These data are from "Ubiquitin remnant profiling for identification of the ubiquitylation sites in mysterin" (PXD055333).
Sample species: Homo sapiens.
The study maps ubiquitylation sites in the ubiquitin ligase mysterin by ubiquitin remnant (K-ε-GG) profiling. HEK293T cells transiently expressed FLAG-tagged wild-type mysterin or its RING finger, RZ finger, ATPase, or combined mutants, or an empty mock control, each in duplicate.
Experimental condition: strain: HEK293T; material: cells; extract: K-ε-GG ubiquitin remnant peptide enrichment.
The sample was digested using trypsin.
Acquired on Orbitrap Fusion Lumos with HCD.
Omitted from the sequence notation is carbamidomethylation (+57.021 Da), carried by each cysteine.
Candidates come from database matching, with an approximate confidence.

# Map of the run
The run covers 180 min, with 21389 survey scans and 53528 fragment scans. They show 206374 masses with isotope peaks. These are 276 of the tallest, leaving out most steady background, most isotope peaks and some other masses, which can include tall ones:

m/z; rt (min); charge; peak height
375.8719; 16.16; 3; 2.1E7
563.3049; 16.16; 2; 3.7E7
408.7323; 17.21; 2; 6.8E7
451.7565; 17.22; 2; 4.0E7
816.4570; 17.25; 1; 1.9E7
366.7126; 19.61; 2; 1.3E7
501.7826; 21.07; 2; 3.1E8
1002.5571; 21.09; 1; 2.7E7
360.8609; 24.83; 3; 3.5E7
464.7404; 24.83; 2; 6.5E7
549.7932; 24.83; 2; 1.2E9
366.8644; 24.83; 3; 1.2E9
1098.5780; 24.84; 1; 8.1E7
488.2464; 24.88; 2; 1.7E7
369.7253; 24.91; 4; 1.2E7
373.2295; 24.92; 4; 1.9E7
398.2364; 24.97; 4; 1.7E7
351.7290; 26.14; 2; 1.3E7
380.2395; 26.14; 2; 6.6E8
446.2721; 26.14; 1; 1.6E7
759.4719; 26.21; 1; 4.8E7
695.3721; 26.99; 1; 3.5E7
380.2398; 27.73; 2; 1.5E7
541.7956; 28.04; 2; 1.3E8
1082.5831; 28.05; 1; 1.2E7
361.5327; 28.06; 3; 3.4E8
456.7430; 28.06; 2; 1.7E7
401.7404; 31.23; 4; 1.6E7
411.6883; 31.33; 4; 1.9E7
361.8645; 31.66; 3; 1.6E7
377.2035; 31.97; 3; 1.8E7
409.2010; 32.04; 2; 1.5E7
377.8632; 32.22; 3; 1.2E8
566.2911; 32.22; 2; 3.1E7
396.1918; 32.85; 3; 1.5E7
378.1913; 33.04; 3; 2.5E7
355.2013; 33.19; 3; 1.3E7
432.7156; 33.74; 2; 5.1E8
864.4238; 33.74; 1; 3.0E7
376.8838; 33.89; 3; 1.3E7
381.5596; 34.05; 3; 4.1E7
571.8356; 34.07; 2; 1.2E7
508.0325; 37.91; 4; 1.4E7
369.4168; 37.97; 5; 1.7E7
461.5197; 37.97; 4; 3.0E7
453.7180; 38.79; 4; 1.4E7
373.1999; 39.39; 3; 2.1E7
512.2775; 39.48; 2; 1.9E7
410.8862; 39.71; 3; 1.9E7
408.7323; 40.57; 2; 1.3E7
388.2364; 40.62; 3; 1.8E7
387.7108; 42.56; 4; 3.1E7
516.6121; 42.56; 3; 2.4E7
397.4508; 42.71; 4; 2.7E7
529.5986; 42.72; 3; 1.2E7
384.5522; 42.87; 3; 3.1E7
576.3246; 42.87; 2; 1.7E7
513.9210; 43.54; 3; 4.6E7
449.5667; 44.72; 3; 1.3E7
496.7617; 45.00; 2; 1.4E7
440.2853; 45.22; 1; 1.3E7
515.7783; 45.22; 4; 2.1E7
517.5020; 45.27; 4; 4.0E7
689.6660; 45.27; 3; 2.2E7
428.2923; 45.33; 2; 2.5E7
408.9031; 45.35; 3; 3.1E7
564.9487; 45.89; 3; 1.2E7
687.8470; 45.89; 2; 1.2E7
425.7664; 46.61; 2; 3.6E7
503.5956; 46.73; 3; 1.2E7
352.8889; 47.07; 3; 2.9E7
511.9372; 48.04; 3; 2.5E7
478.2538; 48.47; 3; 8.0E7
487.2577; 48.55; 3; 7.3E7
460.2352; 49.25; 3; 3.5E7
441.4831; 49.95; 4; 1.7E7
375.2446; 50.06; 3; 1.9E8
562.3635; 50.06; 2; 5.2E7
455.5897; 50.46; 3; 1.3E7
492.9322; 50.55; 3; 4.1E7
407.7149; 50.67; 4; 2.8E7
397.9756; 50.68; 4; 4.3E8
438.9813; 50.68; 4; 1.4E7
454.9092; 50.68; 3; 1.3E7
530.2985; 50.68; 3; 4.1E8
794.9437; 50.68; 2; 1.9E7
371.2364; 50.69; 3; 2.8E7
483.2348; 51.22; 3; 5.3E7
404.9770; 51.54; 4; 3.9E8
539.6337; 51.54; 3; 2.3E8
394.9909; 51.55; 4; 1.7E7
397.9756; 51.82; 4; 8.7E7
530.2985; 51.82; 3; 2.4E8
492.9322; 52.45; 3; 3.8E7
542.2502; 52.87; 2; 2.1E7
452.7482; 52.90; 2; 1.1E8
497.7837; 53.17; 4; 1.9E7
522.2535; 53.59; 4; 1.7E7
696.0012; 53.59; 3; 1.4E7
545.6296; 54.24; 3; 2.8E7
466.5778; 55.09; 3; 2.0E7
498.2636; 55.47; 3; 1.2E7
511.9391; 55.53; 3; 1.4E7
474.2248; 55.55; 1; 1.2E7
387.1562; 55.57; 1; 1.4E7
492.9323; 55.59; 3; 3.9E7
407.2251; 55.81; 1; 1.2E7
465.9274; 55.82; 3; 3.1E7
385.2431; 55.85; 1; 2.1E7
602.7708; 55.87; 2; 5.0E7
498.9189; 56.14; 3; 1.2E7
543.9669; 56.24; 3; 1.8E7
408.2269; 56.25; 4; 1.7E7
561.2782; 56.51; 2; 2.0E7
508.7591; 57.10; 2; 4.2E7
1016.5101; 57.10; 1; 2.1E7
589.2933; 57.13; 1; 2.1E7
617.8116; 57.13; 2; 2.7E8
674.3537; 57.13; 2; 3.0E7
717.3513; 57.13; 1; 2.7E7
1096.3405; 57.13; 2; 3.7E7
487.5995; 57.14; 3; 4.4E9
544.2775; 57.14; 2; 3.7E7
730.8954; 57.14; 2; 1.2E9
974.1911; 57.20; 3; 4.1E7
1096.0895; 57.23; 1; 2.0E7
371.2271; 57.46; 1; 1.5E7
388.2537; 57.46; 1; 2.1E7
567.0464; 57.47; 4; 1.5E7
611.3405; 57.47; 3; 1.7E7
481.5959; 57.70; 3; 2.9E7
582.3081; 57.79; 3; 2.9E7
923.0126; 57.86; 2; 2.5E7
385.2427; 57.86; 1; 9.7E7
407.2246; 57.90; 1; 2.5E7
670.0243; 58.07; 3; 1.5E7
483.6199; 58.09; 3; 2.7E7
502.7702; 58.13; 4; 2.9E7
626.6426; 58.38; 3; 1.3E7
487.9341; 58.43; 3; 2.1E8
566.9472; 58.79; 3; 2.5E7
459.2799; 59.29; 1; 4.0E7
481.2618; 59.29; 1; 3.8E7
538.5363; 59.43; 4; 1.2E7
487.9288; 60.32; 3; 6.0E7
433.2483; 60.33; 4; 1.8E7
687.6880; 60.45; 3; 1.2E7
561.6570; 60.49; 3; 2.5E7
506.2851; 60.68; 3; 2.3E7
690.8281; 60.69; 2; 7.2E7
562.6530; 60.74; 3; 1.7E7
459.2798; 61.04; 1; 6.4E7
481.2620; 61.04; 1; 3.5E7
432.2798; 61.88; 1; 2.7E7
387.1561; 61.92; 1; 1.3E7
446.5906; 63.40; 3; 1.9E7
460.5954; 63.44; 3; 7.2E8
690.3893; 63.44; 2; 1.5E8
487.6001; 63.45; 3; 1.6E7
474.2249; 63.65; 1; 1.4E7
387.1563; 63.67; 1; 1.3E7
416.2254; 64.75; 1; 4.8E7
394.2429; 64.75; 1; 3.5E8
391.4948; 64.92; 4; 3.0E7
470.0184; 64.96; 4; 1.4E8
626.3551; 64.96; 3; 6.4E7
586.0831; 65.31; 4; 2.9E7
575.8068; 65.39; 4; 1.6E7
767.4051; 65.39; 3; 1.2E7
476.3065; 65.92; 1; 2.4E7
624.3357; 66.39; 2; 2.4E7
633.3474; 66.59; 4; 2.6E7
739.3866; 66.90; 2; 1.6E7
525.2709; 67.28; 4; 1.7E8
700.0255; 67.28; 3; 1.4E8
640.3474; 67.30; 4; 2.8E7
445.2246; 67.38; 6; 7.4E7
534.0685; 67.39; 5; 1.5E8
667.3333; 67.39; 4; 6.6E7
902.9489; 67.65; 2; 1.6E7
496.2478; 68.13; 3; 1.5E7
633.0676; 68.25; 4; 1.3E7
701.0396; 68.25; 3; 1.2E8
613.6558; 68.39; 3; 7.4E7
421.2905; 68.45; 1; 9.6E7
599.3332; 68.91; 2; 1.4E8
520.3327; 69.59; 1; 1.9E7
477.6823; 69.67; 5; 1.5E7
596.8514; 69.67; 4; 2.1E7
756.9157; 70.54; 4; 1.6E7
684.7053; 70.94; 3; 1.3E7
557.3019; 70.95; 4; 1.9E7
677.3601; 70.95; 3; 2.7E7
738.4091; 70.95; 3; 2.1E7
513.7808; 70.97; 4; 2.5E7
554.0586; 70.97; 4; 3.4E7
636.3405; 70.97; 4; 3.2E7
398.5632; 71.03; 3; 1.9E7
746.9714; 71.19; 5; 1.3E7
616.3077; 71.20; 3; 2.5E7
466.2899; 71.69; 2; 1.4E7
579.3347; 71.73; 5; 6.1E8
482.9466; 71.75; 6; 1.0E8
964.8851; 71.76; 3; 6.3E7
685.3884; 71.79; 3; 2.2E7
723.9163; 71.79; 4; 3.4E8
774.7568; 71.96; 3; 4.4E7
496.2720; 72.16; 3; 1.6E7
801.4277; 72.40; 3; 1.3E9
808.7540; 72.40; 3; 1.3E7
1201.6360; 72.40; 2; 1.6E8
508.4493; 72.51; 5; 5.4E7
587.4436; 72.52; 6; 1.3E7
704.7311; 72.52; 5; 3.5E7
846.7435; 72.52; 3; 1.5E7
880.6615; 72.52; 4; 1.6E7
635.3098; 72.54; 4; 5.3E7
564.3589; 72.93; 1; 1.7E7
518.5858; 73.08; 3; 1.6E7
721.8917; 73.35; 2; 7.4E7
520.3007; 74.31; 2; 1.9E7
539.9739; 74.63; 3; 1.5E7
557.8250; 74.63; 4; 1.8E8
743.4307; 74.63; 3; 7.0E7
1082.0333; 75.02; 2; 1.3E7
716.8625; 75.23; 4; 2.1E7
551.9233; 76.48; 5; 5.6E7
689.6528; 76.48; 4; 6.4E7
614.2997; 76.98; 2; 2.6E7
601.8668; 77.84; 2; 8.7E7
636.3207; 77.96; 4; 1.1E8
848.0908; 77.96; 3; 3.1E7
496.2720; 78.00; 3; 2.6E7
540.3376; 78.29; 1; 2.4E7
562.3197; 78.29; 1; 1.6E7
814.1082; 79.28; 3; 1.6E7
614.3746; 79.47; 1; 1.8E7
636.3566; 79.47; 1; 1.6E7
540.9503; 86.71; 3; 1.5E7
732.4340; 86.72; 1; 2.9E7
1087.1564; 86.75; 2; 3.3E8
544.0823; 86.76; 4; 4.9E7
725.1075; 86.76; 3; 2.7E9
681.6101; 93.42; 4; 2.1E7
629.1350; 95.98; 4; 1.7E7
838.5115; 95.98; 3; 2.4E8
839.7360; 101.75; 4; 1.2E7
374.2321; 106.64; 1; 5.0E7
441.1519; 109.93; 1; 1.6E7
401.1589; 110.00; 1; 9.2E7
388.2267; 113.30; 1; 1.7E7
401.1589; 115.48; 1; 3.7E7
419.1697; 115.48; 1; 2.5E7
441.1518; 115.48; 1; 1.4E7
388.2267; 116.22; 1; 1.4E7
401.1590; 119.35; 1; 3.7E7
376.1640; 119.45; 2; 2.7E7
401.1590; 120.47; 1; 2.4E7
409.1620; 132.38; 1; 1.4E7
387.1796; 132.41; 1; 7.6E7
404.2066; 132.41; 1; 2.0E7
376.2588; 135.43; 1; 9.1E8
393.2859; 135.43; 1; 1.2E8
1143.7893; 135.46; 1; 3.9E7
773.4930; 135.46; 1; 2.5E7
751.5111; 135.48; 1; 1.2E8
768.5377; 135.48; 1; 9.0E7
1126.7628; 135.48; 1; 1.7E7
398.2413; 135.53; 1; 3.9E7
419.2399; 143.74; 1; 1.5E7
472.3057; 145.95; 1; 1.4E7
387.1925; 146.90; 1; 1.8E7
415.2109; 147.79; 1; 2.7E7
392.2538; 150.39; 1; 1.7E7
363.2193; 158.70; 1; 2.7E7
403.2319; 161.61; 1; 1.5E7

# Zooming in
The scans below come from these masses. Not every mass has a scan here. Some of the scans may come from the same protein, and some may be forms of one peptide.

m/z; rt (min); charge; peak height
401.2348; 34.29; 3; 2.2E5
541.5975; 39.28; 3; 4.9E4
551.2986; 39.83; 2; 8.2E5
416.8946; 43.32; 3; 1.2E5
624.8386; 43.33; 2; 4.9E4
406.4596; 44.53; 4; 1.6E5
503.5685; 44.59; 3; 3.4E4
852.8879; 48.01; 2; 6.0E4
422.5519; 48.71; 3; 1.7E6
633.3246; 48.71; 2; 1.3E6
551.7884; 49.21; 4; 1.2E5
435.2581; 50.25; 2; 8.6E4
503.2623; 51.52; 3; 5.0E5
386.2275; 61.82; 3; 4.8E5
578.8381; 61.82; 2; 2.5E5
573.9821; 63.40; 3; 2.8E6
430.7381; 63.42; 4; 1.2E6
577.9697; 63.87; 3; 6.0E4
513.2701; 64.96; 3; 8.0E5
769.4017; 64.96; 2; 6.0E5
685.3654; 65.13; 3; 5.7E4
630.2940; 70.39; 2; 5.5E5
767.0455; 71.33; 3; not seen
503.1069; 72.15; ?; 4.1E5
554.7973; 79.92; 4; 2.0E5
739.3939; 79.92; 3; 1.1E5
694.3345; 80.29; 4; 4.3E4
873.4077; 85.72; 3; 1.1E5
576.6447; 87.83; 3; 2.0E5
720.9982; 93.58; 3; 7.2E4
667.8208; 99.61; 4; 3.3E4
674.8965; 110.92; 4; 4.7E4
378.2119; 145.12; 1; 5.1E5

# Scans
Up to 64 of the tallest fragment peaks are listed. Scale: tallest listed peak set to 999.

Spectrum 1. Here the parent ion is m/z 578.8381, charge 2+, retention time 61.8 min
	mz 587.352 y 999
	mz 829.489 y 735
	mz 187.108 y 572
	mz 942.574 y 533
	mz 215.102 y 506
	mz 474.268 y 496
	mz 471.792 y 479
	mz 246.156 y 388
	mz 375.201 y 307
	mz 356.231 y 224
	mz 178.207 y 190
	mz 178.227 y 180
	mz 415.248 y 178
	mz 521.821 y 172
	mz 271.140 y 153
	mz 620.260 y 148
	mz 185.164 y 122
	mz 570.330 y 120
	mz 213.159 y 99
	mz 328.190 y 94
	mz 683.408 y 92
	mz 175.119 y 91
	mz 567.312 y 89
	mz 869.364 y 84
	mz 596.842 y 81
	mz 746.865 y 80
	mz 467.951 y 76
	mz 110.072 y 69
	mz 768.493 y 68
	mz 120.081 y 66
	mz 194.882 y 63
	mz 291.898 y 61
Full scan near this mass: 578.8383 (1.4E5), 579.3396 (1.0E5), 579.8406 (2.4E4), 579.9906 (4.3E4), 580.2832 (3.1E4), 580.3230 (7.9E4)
Best candidate: DVLK(gg)LVEAR (99%)
Fragment assignments: [(175.119, "y1"), (185.164, "internal VL-CO"), (187.108, "a2"), (213.159, "internal VL"), (215.102, "b2"), (246.156, "y2"), (328.190, "b3"), (356.231, "internal LK(gg)"), (375.201, "y3"), (415.248, "y6²⁺"), (471.792, "y7²⁺"), (474.268, "y4"), (570.330, "b4"), (587.352, "y5"), (683.408, "b5"), (829.489, "y6"), (942.574, "y7")]

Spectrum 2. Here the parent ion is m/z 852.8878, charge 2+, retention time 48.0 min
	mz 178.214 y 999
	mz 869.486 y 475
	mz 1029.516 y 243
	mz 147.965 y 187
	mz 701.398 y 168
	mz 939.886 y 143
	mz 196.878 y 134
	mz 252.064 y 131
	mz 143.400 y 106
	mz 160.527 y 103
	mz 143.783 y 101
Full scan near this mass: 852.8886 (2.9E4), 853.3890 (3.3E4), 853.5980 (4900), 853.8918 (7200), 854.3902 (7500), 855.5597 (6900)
Best candidate: (ac)-SGDTCLCPASGAK(gg)PK (45%); or (ac)-SGDTCLCPASGAKPK(gg) (15%)
Positional isomers that this scan does not fully resolve.
Fragment assignments under the best match: [(701.398, "y6"), (869.486, "y8"), (1029.516, "y9")]

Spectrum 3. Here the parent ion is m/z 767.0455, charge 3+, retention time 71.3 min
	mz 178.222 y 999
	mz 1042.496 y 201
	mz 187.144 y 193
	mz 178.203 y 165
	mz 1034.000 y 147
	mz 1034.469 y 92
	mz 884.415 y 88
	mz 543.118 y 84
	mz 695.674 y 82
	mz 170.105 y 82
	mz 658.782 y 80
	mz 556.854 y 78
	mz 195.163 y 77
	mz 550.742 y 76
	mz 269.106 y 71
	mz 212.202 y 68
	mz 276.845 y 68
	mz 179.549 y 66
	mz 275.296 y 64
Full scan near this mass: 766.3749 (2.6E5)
Best candidate: unidentified

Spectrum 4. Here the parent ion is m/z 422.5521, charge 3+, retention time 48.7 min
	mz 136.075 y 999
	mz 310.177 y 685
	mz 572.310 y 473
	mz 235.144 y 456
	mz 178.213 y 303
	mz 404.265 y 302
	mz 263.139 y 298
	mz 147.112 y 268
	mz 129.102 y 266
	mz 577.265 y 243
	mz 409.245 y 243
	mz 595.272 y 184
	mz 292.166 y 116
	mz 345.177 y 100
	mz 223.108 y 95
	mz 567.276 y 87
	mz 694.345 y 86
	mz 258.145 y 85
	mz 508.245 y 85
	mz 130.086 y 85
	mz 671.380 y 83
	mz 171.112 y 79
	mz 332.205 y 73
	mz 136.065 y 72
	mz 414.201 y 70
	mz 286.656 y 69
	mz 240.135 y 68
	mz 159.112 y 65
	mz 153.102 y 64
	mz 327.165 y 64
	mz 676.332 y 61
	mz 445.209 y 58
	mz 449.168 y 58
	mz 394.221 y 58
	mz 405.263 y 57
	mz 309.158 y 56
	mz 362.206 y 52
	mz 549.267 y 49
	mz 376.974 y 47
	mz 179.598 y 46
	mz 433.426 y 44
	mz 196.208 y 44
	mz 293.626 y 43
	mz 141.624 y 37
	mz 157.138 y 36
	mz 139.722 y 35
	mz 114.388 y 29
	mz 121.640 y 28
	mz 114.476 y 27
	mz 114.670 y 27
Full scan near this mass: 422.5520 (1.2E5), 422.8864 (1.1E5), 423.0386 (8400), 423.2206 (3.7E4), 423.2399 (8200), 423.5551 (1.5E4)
Best candidate: KESYSVYVYK (99%)
Fragment assignments: [(129.102, "y1-H2O"), (130.086, "y1-NH3"), (136.075, "Y immonium"), (147.112, "y1"), (235.144, "internal VY-CO"), (240.135, "b2-H2O"), (258.145, "b2"), (263.139, "internal VY"), (286.656, "y4²⁺"), (292.166, "y2-H2O"), (310.177, "y2"), (327.165, "b3-H2O"), (345.177, "b3"), (362.206, "internal VYV"), (409.245, "y3"), (508.245, "b4"), (567.276, "a5"), (572.310, "y4"), (577.265, "b5-H2O"), (595.272, "b5"), (671.380, "y5"), (676.332, "b6-H2O"), (694.345, "b6")]

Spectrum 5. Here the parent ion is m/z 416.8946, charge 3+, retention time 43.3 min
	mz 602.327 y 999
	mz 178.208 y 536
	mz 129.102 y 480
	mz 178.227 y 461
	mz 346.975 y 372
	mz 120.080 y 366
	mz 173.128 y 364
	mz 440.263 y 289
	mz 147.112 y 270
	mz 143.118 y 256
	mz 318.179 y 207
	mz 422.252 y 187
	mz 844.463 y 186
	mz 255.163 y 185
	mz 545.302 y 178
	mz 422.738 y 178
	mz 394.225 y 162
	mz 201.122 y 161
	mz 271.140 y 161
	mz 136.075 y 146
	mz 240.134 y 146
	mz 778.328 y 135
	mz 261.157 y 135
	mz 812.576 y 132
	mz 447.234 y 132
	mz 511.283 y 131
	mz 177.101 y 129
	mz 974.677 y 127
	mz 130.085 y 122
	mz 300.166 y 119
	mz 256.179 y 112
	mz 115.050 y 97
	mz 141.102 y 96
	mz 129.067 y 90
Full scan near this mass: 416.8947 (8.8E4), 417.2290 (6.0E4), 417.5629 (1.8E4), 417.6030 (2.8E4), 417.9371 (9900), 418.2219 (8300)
Best candidate: LSGFK(gg)GGGLGNK (99%)
Fragment assignments: [(115.050, "internal GG"), (120.080, "F immonium"), (129.102, "y1-H2O"), (130.085, "y1-NH3"), (147.112, "y1"), (173.128, "a2"), (201.122, "b2"), (240.134, "b3-H2O"), (261.157, "y2"), (300.166, "y3-H2O"), (318.179, "y3"), (422.738, "y8²⁺"), (447.234, "internal GFK(gg)"), (545.302, "y6"), (602.327, "y7"), (844.463, "y8")]

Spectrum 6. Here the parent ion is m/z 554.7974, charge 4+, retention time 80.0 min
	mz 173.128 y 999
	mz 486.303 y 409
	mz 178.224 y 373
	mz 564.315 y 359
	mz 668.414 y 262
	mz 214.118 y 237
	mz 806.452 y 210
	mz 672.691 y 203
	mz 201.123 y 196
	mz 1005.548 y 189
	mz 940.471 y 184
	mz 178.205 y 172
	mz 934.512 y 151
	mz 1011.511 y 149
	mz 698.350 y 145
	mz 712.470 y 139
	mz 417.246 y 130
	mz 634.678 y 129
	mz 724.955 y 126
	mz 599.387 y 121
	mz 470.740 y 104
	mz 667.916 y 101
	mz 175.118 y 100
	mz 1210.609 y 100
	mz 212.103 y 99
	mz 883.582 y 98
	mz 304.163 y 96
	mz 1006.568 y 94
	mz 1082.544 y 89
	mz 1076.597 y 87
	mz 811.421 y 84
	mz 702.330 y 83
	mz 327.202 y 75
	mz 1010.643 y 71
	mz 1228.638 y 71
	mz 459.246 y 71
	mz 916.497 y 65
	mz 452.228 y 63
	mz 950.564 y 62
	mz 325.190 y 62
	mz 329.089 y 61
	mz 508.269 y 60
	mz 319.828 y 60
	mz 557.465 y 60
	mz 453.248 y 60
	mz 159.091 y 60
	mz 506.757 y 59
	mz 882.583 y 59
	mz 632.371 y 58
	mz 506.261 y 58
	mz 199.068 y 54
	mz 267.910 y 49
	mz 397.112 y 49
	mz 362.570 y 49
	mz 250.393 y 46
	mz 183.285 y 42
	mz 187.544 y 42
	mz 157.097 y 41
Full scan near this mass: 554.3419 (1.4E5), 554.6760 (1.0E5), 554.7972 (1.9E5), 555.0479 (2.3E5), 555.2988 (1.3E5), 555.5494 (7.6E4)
Best candidate: TVSPDRLELEAAQK(gg)FLER (99%)
Fragment assignments: [(173.128, "a2"), (175.118, "y1"), (201.123, "b2"), (304.163, "y2"), (417.246, "y3"), (459.246, "y6-NH3²⁺"), (564.315, "y4"), (672.691, "y16³⁺"), (806.452, "y5"), (916.497, "y14²⁺"), (934.512, "y6"), (1005.548, "y7"), (1076.597, "y8")]

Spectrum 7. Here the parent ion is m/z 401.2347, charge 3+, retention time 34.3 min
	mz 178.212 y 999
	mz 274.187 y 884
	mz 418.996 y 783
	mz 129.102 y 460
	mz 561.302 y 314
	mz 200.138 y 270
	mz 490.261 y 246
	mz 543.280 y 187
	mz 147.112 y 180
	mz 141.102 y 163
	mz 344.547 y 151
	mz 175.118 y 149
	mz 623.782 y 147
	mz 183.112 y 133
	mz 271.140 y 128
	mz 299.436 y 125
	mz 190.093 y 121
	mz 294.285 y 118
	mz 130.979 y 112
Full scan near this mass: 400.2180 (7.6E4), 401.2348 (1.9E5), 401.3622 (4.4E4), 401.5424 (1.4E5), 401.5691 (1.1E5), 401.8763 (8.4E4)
Best candidate: unknown

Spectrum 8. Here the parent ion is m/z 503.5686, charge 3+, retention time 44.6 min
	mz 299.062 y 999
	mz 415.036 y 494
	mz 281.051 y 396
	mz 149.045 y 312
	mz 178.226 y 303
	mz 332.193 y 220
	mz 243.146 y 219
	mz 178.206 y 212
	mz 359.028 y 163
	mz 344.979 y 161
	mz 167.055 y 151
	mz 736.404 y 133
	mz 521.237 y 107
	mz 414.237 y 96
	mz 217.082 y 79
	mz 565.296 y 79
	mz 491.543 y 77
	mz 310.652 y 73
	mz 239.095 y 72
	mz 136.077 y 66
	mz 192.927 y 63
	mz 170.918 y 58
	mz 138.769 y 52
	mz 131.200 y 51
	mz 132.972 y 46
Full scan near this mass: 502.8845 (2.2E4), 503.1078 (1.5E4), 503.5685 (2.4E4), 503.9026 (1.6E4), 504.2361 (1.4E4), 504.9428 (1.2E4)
Best candidate: ESESVDK(gg)VMDQK (45%); or ESESVDKVMDQK(gg) (45%)
Positional isomers that this scan does not fully resolve.
Fragment assignments under the best match: [(217.082, "b2"), (310.652, "y5²⁺"), (521.237, "y4")]

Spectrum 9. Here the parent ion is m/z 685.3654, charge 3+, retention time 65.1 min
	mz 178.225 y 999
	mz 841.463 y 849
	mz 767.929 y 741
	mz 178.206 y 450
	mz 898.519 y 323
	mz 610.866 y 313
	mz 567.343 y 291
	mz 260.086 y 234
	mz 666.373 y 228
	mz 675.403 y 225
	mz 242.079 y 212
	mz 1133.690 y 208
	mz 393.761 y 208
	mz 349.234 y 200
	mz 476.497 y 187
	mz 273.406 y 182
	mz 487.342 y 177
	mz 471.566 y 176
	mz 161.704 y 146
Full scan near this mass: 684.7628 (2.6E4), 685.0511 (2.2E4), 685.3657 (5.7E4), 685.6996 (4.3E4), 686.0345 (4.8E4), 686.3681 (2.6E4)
Best candidate: DGSLFWQSPK(gg)RPPSPIK (80%); or DGSLFWQSPKRPPSPIK(gg) (10%)
Positional isomers that this scan does not fully resolve.
Fragment assignments under the best match: [(242.079, "b3-H2O"), (260.086, "b3"), (567.343, "y9²⁺"), (610.866, "y10²⁺"), (666.373, "y11-NH3²⁺"), (767.929, "y12²⁺"), (841.463, "y13²⁺"), (1133.690, "y9")]

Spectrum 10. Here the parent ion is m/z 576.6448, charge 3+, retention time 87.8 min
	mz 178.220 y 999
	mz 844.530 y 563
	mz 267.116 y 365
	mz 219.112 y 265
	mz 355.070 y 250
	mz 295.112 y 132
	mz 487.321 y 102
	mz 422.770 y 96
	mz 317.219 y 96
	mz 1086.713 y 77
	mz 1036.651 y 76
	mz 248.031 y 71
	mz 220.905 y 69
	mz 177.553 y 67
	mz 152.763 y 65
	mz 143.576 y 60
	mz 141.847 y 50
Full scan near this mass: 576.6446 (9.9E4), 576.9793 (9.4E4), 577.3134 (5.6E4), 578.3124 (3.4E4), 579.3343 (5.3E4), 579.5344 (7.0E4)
Best candidate: YMEAFK(gg)PFLGIGLK (90%)
Fragment assignments: [(267.116, "a2"), (295.112, "b2"), (317.219, "y3"), (422.770, "y8²⁺"), (487.321, "y5"), (844.530, "y8")]

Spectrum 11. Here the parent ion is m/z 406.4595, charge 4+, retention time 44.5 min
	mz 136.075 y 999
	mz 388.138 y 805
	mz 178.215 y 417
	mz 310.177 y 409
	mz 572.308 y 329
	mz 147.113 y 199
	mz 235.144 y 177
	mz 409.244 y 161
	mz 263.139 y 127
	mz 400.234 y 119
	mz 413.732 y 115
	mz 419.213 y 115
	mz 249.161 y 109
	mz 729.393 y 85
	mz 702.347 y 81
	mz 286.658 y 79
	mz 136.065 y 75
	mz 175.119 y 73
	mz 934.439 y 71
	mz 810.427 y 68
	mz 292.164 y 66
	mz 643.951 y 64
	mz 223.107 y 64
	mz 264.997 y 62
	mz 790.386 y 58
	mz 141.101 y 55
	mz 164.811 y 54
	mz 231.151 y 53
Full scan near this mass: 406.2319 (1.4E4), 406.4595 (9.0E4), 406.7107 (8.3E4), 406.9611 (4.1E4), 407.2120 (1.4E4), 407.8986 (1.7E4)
Relative to scan 4, this peptide measures about 357.17 Da heavier. Shared peaks include that scan's y1, y2, y3, y4 and y4²⁺. Shifted by that mass: scan 4's b3 to 702.347 (b5 here).
Best candidate: SRK(gg)ESYSVYVYK (90%)
Fragment assignments: [(136.075, "Y immonium"), (147.113, "y1"), (235.144, "internal VY-CO"), (263.139, "internal VY"), (286.658, "y4²⁺"), (292.164, "y2-H2O"), (310.177, "y2"), (409.244, "y3"), (572.308, "y4"), (702.347, "b5"), (934.439, "b7-H2O")]

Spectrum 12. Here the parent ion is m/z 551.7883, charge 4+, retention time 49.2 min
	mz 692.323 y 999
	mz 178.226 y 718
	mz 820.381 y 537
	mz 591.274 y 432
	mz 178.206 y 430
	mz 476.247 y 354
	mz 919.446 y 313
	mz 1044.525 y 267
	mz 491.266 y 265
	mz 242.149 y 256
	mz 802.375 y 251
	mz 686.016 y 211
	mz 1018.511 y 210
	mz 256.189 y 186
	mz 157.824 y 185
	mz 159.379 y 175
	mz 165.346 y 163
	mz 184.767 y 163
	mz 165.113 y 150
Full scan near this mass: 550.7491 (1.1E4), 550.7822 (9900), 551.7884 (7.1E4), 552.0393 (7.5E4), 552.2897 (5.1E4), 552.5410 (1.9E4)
Best candidate: IQEFKPSNK(gg)VVQTDETAR (55%); or IQEFK(gg)PSNKVVQTDETAR (30%)
Positional isomers that this scan does not fully resolve.
Fragment assignments under the best match: [(242.149, "b2"), (476.247, "y4"), (591.274, "y5"), (692.323, "y6"), (802.375, "y7-H2O"), (820.381, "y7"), (919.446, "y8"), (1018.511, "y9")]

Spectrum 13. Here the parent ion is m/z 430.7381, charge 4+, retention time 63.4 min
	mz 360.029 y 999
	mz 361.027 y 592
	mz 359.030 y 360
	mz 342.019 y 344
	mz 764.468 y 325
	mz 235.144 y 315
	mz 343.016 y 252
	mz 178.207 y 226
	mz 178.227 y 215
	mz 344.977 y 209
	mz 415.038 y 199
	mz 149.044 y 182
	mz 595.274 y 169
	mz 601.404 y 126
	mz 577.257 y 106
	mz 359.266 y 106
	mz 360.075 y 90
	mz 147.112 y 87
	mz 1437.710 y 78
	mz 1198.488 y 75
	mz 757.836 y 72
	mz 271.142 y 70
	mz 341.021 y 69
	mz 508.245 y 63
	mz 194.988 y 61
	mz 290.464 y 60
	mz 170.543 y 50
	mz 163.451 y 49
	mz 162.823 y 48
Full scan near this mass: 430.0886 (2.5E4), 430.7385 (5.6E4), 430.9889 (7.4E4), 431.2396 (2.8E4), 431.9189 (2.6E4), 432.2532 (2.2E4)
Relative to scan 4, this peptide measures about 454.29 Da heavier. Recurring here: scan 4's b4, b5 and y1. Shifted by that mass: that scan's y2 to 764.468 (y5 here).
Best candidate: KESYSVYVYK(gg)VLK (99%)
Fragment assignments: [(147.112, "y1"), (359.266, "y3"), (508.245, "b4"), (577.257, "b5-H2O"), (595.274, "b5"), (601.404, "y4"), (764.468, "y5")]

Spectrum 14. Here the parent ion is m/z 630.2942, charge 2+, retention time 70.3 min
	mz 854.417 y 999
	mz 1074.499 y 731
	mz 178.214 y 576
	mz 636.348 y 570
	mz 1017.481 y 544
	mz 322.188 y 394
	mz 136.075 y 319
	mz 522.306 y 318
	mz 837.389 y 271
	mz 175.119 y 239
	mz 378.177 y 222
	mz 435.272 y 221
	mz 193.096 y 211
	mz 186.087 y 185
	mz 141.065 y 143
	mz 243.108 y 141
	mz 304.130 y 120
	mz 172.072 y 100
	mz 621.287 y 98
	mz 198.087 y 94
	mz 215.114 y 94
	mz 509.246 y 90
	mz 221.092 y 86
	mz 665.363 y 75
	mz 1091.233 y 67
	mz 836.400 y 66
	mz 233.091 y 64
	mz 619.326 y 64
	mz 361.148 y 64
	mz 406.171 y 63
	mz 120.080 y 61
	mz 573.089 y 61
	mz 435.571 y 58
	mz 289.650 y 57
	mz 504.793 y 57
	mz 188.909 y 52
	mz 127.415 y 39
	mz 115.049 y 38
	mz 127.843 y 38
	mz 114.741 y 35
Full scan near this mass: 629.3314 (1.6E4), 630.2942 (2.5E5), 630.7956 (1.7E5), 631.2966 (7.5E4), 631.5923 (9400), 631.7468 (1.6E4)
Best candidate: GGAGYW(diox)NSLFR (90%)
Fragment assignments: [(115.049, "b2"), (120.080, "F immonium"), (136.075, "Y immonium"), (175.119, "y1"), (186.087, "b3"), (193.096, "internal GY-CO"), (215.114, "a4"), (221.092, "internal GY"), (243.108, "b4"), (322.188, "y2"), (378.177, "a5"), (406.171, "b5"), (435.272, "y3"), (509.246, "y7²⁺"), (522.306, "y4"), (619.326, "y5-NH3"), (621.287, "parent-H2O²⁺"), (636.348, "y5"), (836.400, "y6-H2O"), (837.389, "y6-NH3"), (854.417, "y6"), (1017.481, "y7"), (1074.499, "y8")]

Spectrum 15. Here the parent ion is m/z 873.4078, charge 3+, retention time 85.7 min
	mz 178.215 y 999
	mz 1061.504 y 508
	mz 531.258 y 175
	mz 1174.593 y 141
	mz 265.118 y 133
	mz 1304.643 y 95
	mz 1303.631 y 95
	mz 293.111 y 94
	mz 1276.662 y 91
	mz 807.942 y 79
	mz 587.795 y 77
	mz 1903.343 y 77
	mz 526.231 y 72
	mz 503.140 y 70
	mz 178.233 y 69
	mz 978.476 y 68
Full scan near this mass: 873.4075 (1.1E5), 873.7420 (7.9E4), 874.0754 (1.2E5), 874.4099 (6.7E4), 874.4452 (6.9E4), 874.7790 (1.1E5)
Best candidate: EYFGGFGEVESIELPMDNK(gg)TNK (55%); or EYFGGFGEVESIELPMDNKTNK(gg) (5%)
Positional isomers that this scan does not fully resolve.
Fragment assignments under the best match: [(265.118, "a2"), (293.111, "b2"), (531.258, "y8²⁺"), (587.795, "y9²⁺"), (1061.504, "y8"), (1174.593, "y9"), (1303.631, "y10"), (1304.643, "y10 iso1")]

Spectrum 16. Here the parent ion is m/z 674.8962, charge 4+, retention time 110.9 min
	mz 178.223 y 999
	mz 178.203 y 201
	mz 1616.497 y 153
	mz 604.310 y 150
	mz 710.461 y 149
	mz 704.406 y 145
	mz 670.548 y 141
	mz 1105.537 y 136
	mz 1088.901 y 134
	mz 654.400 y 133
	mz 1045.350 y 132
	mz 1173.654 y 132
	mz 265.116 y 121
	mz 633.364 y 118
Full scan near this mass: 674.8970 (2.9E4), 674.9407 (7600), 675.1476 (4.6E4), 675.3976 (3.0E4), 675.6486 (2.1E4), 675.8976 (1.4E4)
Best candidate: IAGK(gg)IIPAIATTTATVSGLVALEMIK (60%)
Fragment assignments: [(633.364, "y5"), (704.406, "y6"), (710.461, "b6")]

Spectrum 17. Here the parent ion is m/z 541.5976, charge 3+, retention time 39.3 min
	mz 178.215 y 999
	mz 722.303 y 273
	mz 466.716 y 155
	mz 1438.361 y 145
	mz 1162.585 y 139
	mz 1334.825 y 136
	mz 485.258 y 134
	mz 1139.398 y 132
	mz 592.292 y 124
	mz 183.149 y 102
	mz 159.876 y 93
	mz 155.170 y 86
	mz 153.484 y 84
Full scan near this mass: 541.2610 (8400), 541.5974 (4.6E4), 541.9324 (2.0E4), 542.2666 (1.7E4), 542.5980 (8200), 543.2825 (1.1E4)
Best candidate: K(gg)PDHVPISSEDER (90%)
Fragment assignments: [(466.716, "y8²⁺"), (592.292, "b4"), (722.303, "y6")]

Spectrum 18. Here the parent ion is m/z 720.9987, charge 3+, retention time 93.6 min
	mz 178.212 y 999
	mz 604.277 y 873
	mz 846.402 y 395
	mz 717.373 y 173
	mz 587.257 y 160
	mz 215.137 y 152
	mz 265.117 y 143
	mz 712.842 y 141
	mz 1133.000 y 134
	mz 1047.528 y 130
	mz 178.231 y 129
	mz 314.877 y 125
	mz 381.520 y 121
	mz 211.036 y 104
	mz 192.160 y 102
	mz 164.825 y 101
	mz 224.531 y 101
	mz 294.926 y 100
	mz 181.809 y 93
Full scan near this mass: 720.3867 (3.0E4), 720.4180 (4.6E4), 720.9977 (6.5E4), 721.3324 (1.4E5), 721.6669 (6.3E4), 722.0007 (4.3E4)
Best candidate: EYFGGFGEVESIELPMDNK (60%)
Fragment assignments: [(265.117, "a2"), (587.257, "y5-NH3"), (604.277, "y5"), (717.373, "y6"), (846.402, "y7")]

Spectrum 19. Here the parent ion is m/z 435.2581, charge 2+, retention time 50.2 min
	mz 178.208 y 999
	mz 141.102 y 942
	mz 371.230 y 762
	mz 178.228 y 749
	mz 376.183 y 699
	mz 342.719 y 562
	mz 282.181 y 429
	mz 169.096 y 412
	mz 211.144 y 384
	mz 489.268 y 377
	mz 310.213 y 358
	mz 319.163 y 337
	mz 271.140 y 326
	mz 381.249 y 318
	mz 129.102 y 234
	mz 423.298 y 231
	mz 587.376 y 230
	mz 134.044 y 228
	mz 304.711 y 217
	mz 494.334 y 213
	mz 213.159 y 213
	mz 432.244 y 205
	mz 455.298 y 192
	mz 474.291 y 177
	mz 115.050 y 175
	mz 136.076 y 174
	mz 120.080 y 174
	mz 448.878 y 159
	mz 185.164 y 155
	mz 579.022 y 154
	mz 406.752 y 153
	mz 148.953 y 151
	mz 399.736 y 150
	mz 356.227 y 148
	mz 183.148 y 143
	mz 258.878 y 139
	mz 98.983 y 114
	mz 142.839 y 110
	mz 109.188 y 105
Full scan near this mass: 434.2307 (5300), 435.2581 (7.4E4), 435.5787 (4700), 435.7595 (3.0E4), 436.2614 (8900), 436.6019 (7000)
Best candidate: APLVLK(gg)D (99%)
Fragment assignments: [(134.044, "y1"), (141.102, "a2"), (169.096, "b2"), (282.181, "b3"), (310.213, "internal PLV"), (376.183, "y2"), (381.249, "b4"), (399.736, "y6²⁺"), (423.298, "internal PLVL"), (455.298, "internal VLK(gg)"), (489.268, "y3"), (494.334, "b5")]

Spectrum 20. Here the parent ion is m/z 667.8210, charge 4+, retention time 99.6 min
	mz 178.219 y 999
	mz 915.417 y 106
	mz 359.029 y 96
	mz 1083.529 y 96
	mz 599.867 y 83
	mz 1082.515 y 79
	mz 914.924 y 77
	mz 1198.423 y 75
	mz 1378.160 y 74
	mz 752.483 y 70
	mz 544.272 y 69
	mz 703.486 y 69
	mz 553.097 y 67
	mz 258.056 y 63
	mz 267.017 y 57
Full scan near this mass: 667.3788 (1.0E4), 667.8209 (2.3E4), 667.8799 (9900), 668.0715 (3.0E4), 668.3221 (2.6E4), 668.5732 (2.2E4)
Best candidate: FSYK(gg)SITTDDWKDFLYSYFK (50%); or FSYKSITTDDWK(gg)DFLYSYFK (10%)
Positional isomers that this scan does not fully resolve.
Fragment assignments under the best match: [(544.272, "y4"), (914.924, "y14²⁺"), (1082.515, "y8")]

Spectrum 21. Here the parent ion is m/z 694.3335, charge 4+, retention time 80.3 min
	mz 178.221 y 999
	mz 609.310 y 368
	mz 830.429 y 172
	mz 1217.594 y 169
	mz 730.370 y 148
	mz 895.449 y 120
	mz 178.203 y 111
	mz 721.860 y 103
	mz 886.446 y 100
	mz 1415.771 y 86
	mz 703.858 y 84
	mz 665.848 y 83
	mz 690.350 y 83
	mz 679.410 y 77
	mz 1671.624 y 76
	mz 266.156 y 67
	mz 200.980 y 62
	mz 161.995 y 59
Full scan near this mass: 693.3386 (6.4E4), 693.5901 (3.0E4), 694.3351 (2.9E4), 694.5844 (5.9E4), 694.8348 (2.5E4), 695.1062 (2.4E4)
Best candidate: EYFGGFGEVESIELPMDNKTNK(gg)R (35%); or EYFGGFGEVESIELPMDNK(gg)TNKR (25%)
Positional isomers that this scan does not fully resolve.
Fragment assignments under the best match: [(266.156, "y3²⁺"), (609.310, "y9²⁺"), (665.848, "y10²⁺"), (721.860, "y11-NH3²⁺"), (730.370, "y11²⁺"), (830.429, "y13²⁺"), (886.446, "y14-NH3²⁺"), (1217.594, "y9")]

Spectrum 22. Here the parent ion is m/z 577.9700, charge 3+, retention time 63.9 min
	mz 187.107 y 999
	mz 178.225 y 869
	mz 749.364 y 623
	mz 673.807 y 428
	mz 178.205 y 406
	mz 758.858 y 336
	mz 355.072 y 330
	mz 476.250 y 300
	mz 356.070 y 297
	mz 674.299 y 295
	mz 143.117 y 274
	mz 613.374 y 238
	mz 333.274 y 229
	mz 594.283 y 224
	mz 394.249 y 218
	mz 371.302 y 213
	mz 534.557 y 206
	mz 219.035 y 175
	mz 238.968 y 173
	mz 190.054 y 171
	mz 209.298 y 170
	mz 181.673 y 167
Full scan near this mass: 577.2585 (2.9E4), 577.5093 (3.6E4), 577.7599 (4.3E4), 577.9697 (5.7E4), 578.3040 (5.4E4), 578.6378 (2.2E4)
Best candidate: none found

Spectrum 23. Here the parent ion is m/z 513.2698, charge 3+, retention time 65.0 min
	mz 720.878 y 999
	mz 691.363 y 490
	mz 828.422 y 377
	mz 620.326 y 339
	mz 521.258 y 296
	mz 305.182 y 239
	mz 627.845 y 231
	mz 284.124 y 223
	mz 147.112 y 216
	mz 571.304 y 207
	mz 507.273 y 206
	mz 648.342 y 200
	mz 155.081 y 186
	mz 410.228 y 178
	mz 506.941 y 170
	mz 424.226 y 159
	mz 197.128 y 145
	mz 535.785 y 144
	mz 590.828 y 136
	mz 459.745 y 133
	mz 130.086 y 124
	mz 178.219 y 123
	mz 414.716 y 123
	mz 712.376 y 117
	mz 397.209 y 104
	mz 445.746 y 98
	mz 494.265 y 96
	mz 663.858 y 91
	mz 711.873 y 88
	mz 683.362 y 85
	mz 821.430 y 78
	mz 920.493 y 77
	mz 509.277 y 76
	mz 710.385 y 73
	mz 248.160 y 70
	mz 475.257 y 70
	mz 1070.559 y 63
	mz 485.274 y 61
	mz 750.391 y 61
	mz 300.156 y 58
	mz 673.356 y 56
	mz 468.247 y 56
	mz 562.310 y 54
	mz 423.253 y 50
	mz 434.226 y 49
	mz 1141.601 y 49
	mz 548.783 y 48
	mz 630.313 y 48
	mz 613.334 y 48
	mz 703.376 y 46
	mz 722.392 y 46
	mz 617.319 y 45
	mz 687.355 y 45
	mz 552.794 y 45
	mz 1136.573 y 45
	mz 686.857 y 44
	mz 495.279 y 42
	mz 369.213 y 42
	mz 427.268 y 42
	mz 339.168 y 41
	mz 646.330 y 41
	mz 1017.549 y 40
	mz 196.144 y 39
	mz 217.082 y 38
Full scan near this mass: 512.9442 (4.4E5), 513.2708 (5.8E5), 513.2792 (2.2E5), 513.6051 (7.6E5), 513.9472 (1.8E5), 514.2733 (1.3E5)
Best candidate: PGELAK(gg)HAVSEGTK (99%)
Fragment assignments: [(130.086, "y1-NH3"), (147.112, "y1"), (155.081, "b2"), (217.082, "internal SE"), (248.160, "y2"), (284.124, "b3"), (300.156, "internal GEL"), (305.182, "y3"), (369.213, "a4"), (397.209, "b4"), (414.716, "y8²⁺"), (424.226, "b7²⁺"), (427.268, "internal LAK(gg)"), (434.226, "y4"), (459.745, "b8²⁺"), (468.247, "b5"), (507.273, "parent-H2O³⁺"), (509.277, "b9²⁺"), (521.258, "y5"), (535.785, "y9²⁺"), (552.794, "b10²⁺"), (571.304, "y10²⁺"), (617.319, "b11²⁺"), (620.326, "y6"), (627.845, "y11²⁺"), (673.356, "y7-H2O"), (683.362, "y12-H2O²⁺"), (691.363, "y7"), (710.385, "b6"), (711.873, "y13-H2O²⁺"), (712.376, "y13-H2O²⁺ iso1"), (720.878, "y13²⁺"), (828.422, "y8"), (1017.549, "b9"), (1070.559, "y9"), (1141.601, "y10")]

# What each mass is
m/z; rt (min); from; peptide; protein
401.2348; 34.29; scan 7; not assigned; -
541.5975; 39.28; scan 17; K(gg)PDHVPISSEDER; UBA6
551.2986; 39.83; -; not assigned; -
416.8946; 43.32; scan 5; LSGFK(gg)GGGLGNK; TNFAIP1
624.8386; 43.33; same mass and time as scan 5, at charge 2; LSGFK(gg)GGGLGNK; TNFAIP1
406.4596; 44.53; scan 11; SRK(gg)ESYSVYVYK; H2BC5 (or a close relative)
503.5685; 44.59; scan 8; ESESVDK(gg)VMDQK (site uncertain); HNRNPD
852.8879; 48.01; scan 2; (ac)-SGDTCLCPASGAK(gg)PK (only a guess); TNFAIP1, if the peptide is right
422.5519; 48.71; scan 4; KESYSVYVYK; H2BC5 (or a close relative)
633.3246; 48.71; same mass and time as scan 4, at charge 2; KESYSVYVYK; H2BC5 (or a close relative)
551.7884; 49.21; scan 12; IQEFKPSNK(gg)VVQTDETAR (site uncertain); UBA6
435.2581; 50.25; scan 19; APLVLK(gg)D; PARK7
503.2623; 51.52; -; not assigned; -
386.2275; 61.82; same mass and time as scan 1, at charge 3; DVLK(gg)LVEAR; KPNB1
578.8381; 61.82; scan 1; DVLK(gg)LVEAR; KPNB1
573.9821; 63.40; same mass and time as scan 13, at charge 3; KESYSVYVYK(gg)VLK; H2BC5 (or a close relative)
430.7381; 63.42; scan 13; KESYSVYVYK(gg)VLK; H2BC5 (or a close relative)
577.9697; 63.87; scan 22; not assigned; -
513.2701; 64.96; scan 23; PGELAK(gg)HAVSEGTK; H2BC5 (or a close relative)
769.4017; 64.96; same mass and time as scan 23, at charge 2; PGELAK(gg)HAVSEGTK; H2BC5 (or a close relative)
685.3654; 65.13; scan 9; DGSLFWQSPK(gg)RPPSPIK (site uncertain); UBA6
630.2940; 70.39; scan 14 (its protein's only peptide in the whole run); GGAGYW(diox)NSLFR; ITPR1 (rests on one peptide)
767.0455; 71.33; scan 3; not assigned; -
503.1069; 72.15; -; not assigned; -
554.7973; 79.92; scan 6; TVSPDRLELEAAQK(gg)FLER; KPNB1
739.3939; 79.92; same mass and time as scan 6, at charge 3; TVSPDRLELEAAQK(gg)FLER; KPNB1
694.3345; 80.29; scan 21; EYFGGFGEVESIELPMDNKTNK(gg)R (only a guess); HNRNPD, if the peptide is right
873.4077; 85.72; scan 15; EYFGGFGEVESIELPMDNK(gg)TNK (uncertain); HNRNPD, if the peptide is right
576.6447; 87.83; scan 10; YMEAFK(gg)PFLGIGLK; KPNB1
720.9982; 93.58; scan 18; EYFGGFGEVESIELPMDNK (uncertain); HNRNPD, if the peptide is right
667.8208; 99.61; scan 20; FSYK(gg)SITTDDWKDFLYSYFK (only a guess); LTA4H, if the peptide is right
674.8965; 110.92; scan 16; IAGK(gg)IIPAIATTTATVSGLVALEMIK (uncertain); UBA6, if the peptide is right
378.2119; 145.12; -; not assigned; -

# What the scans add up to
- Scans 1, 6 and 10: 3 peptides of Importin subunit beta-1 (KPNB1, Q14974). These scans cover residues 10-27, 646-659 and 832-840 of its 876 residues.
- Scans 4, 11, 13 and 23: 4 peptides of Histone H2B type 1-D (H2BC5, P58876). These scans cover residues 33-47 and 104-117 of its 126 residues. Each could also come from a close relative.
- Scans 9, 12 and 17: 3 peptides of Ubiquitin-like modifier-activating enzyme 6 (UBA6, A0AVT1). These scans cover residues 730-746 and 792-822 of its 1052 residues. Scan 16 may belong here too.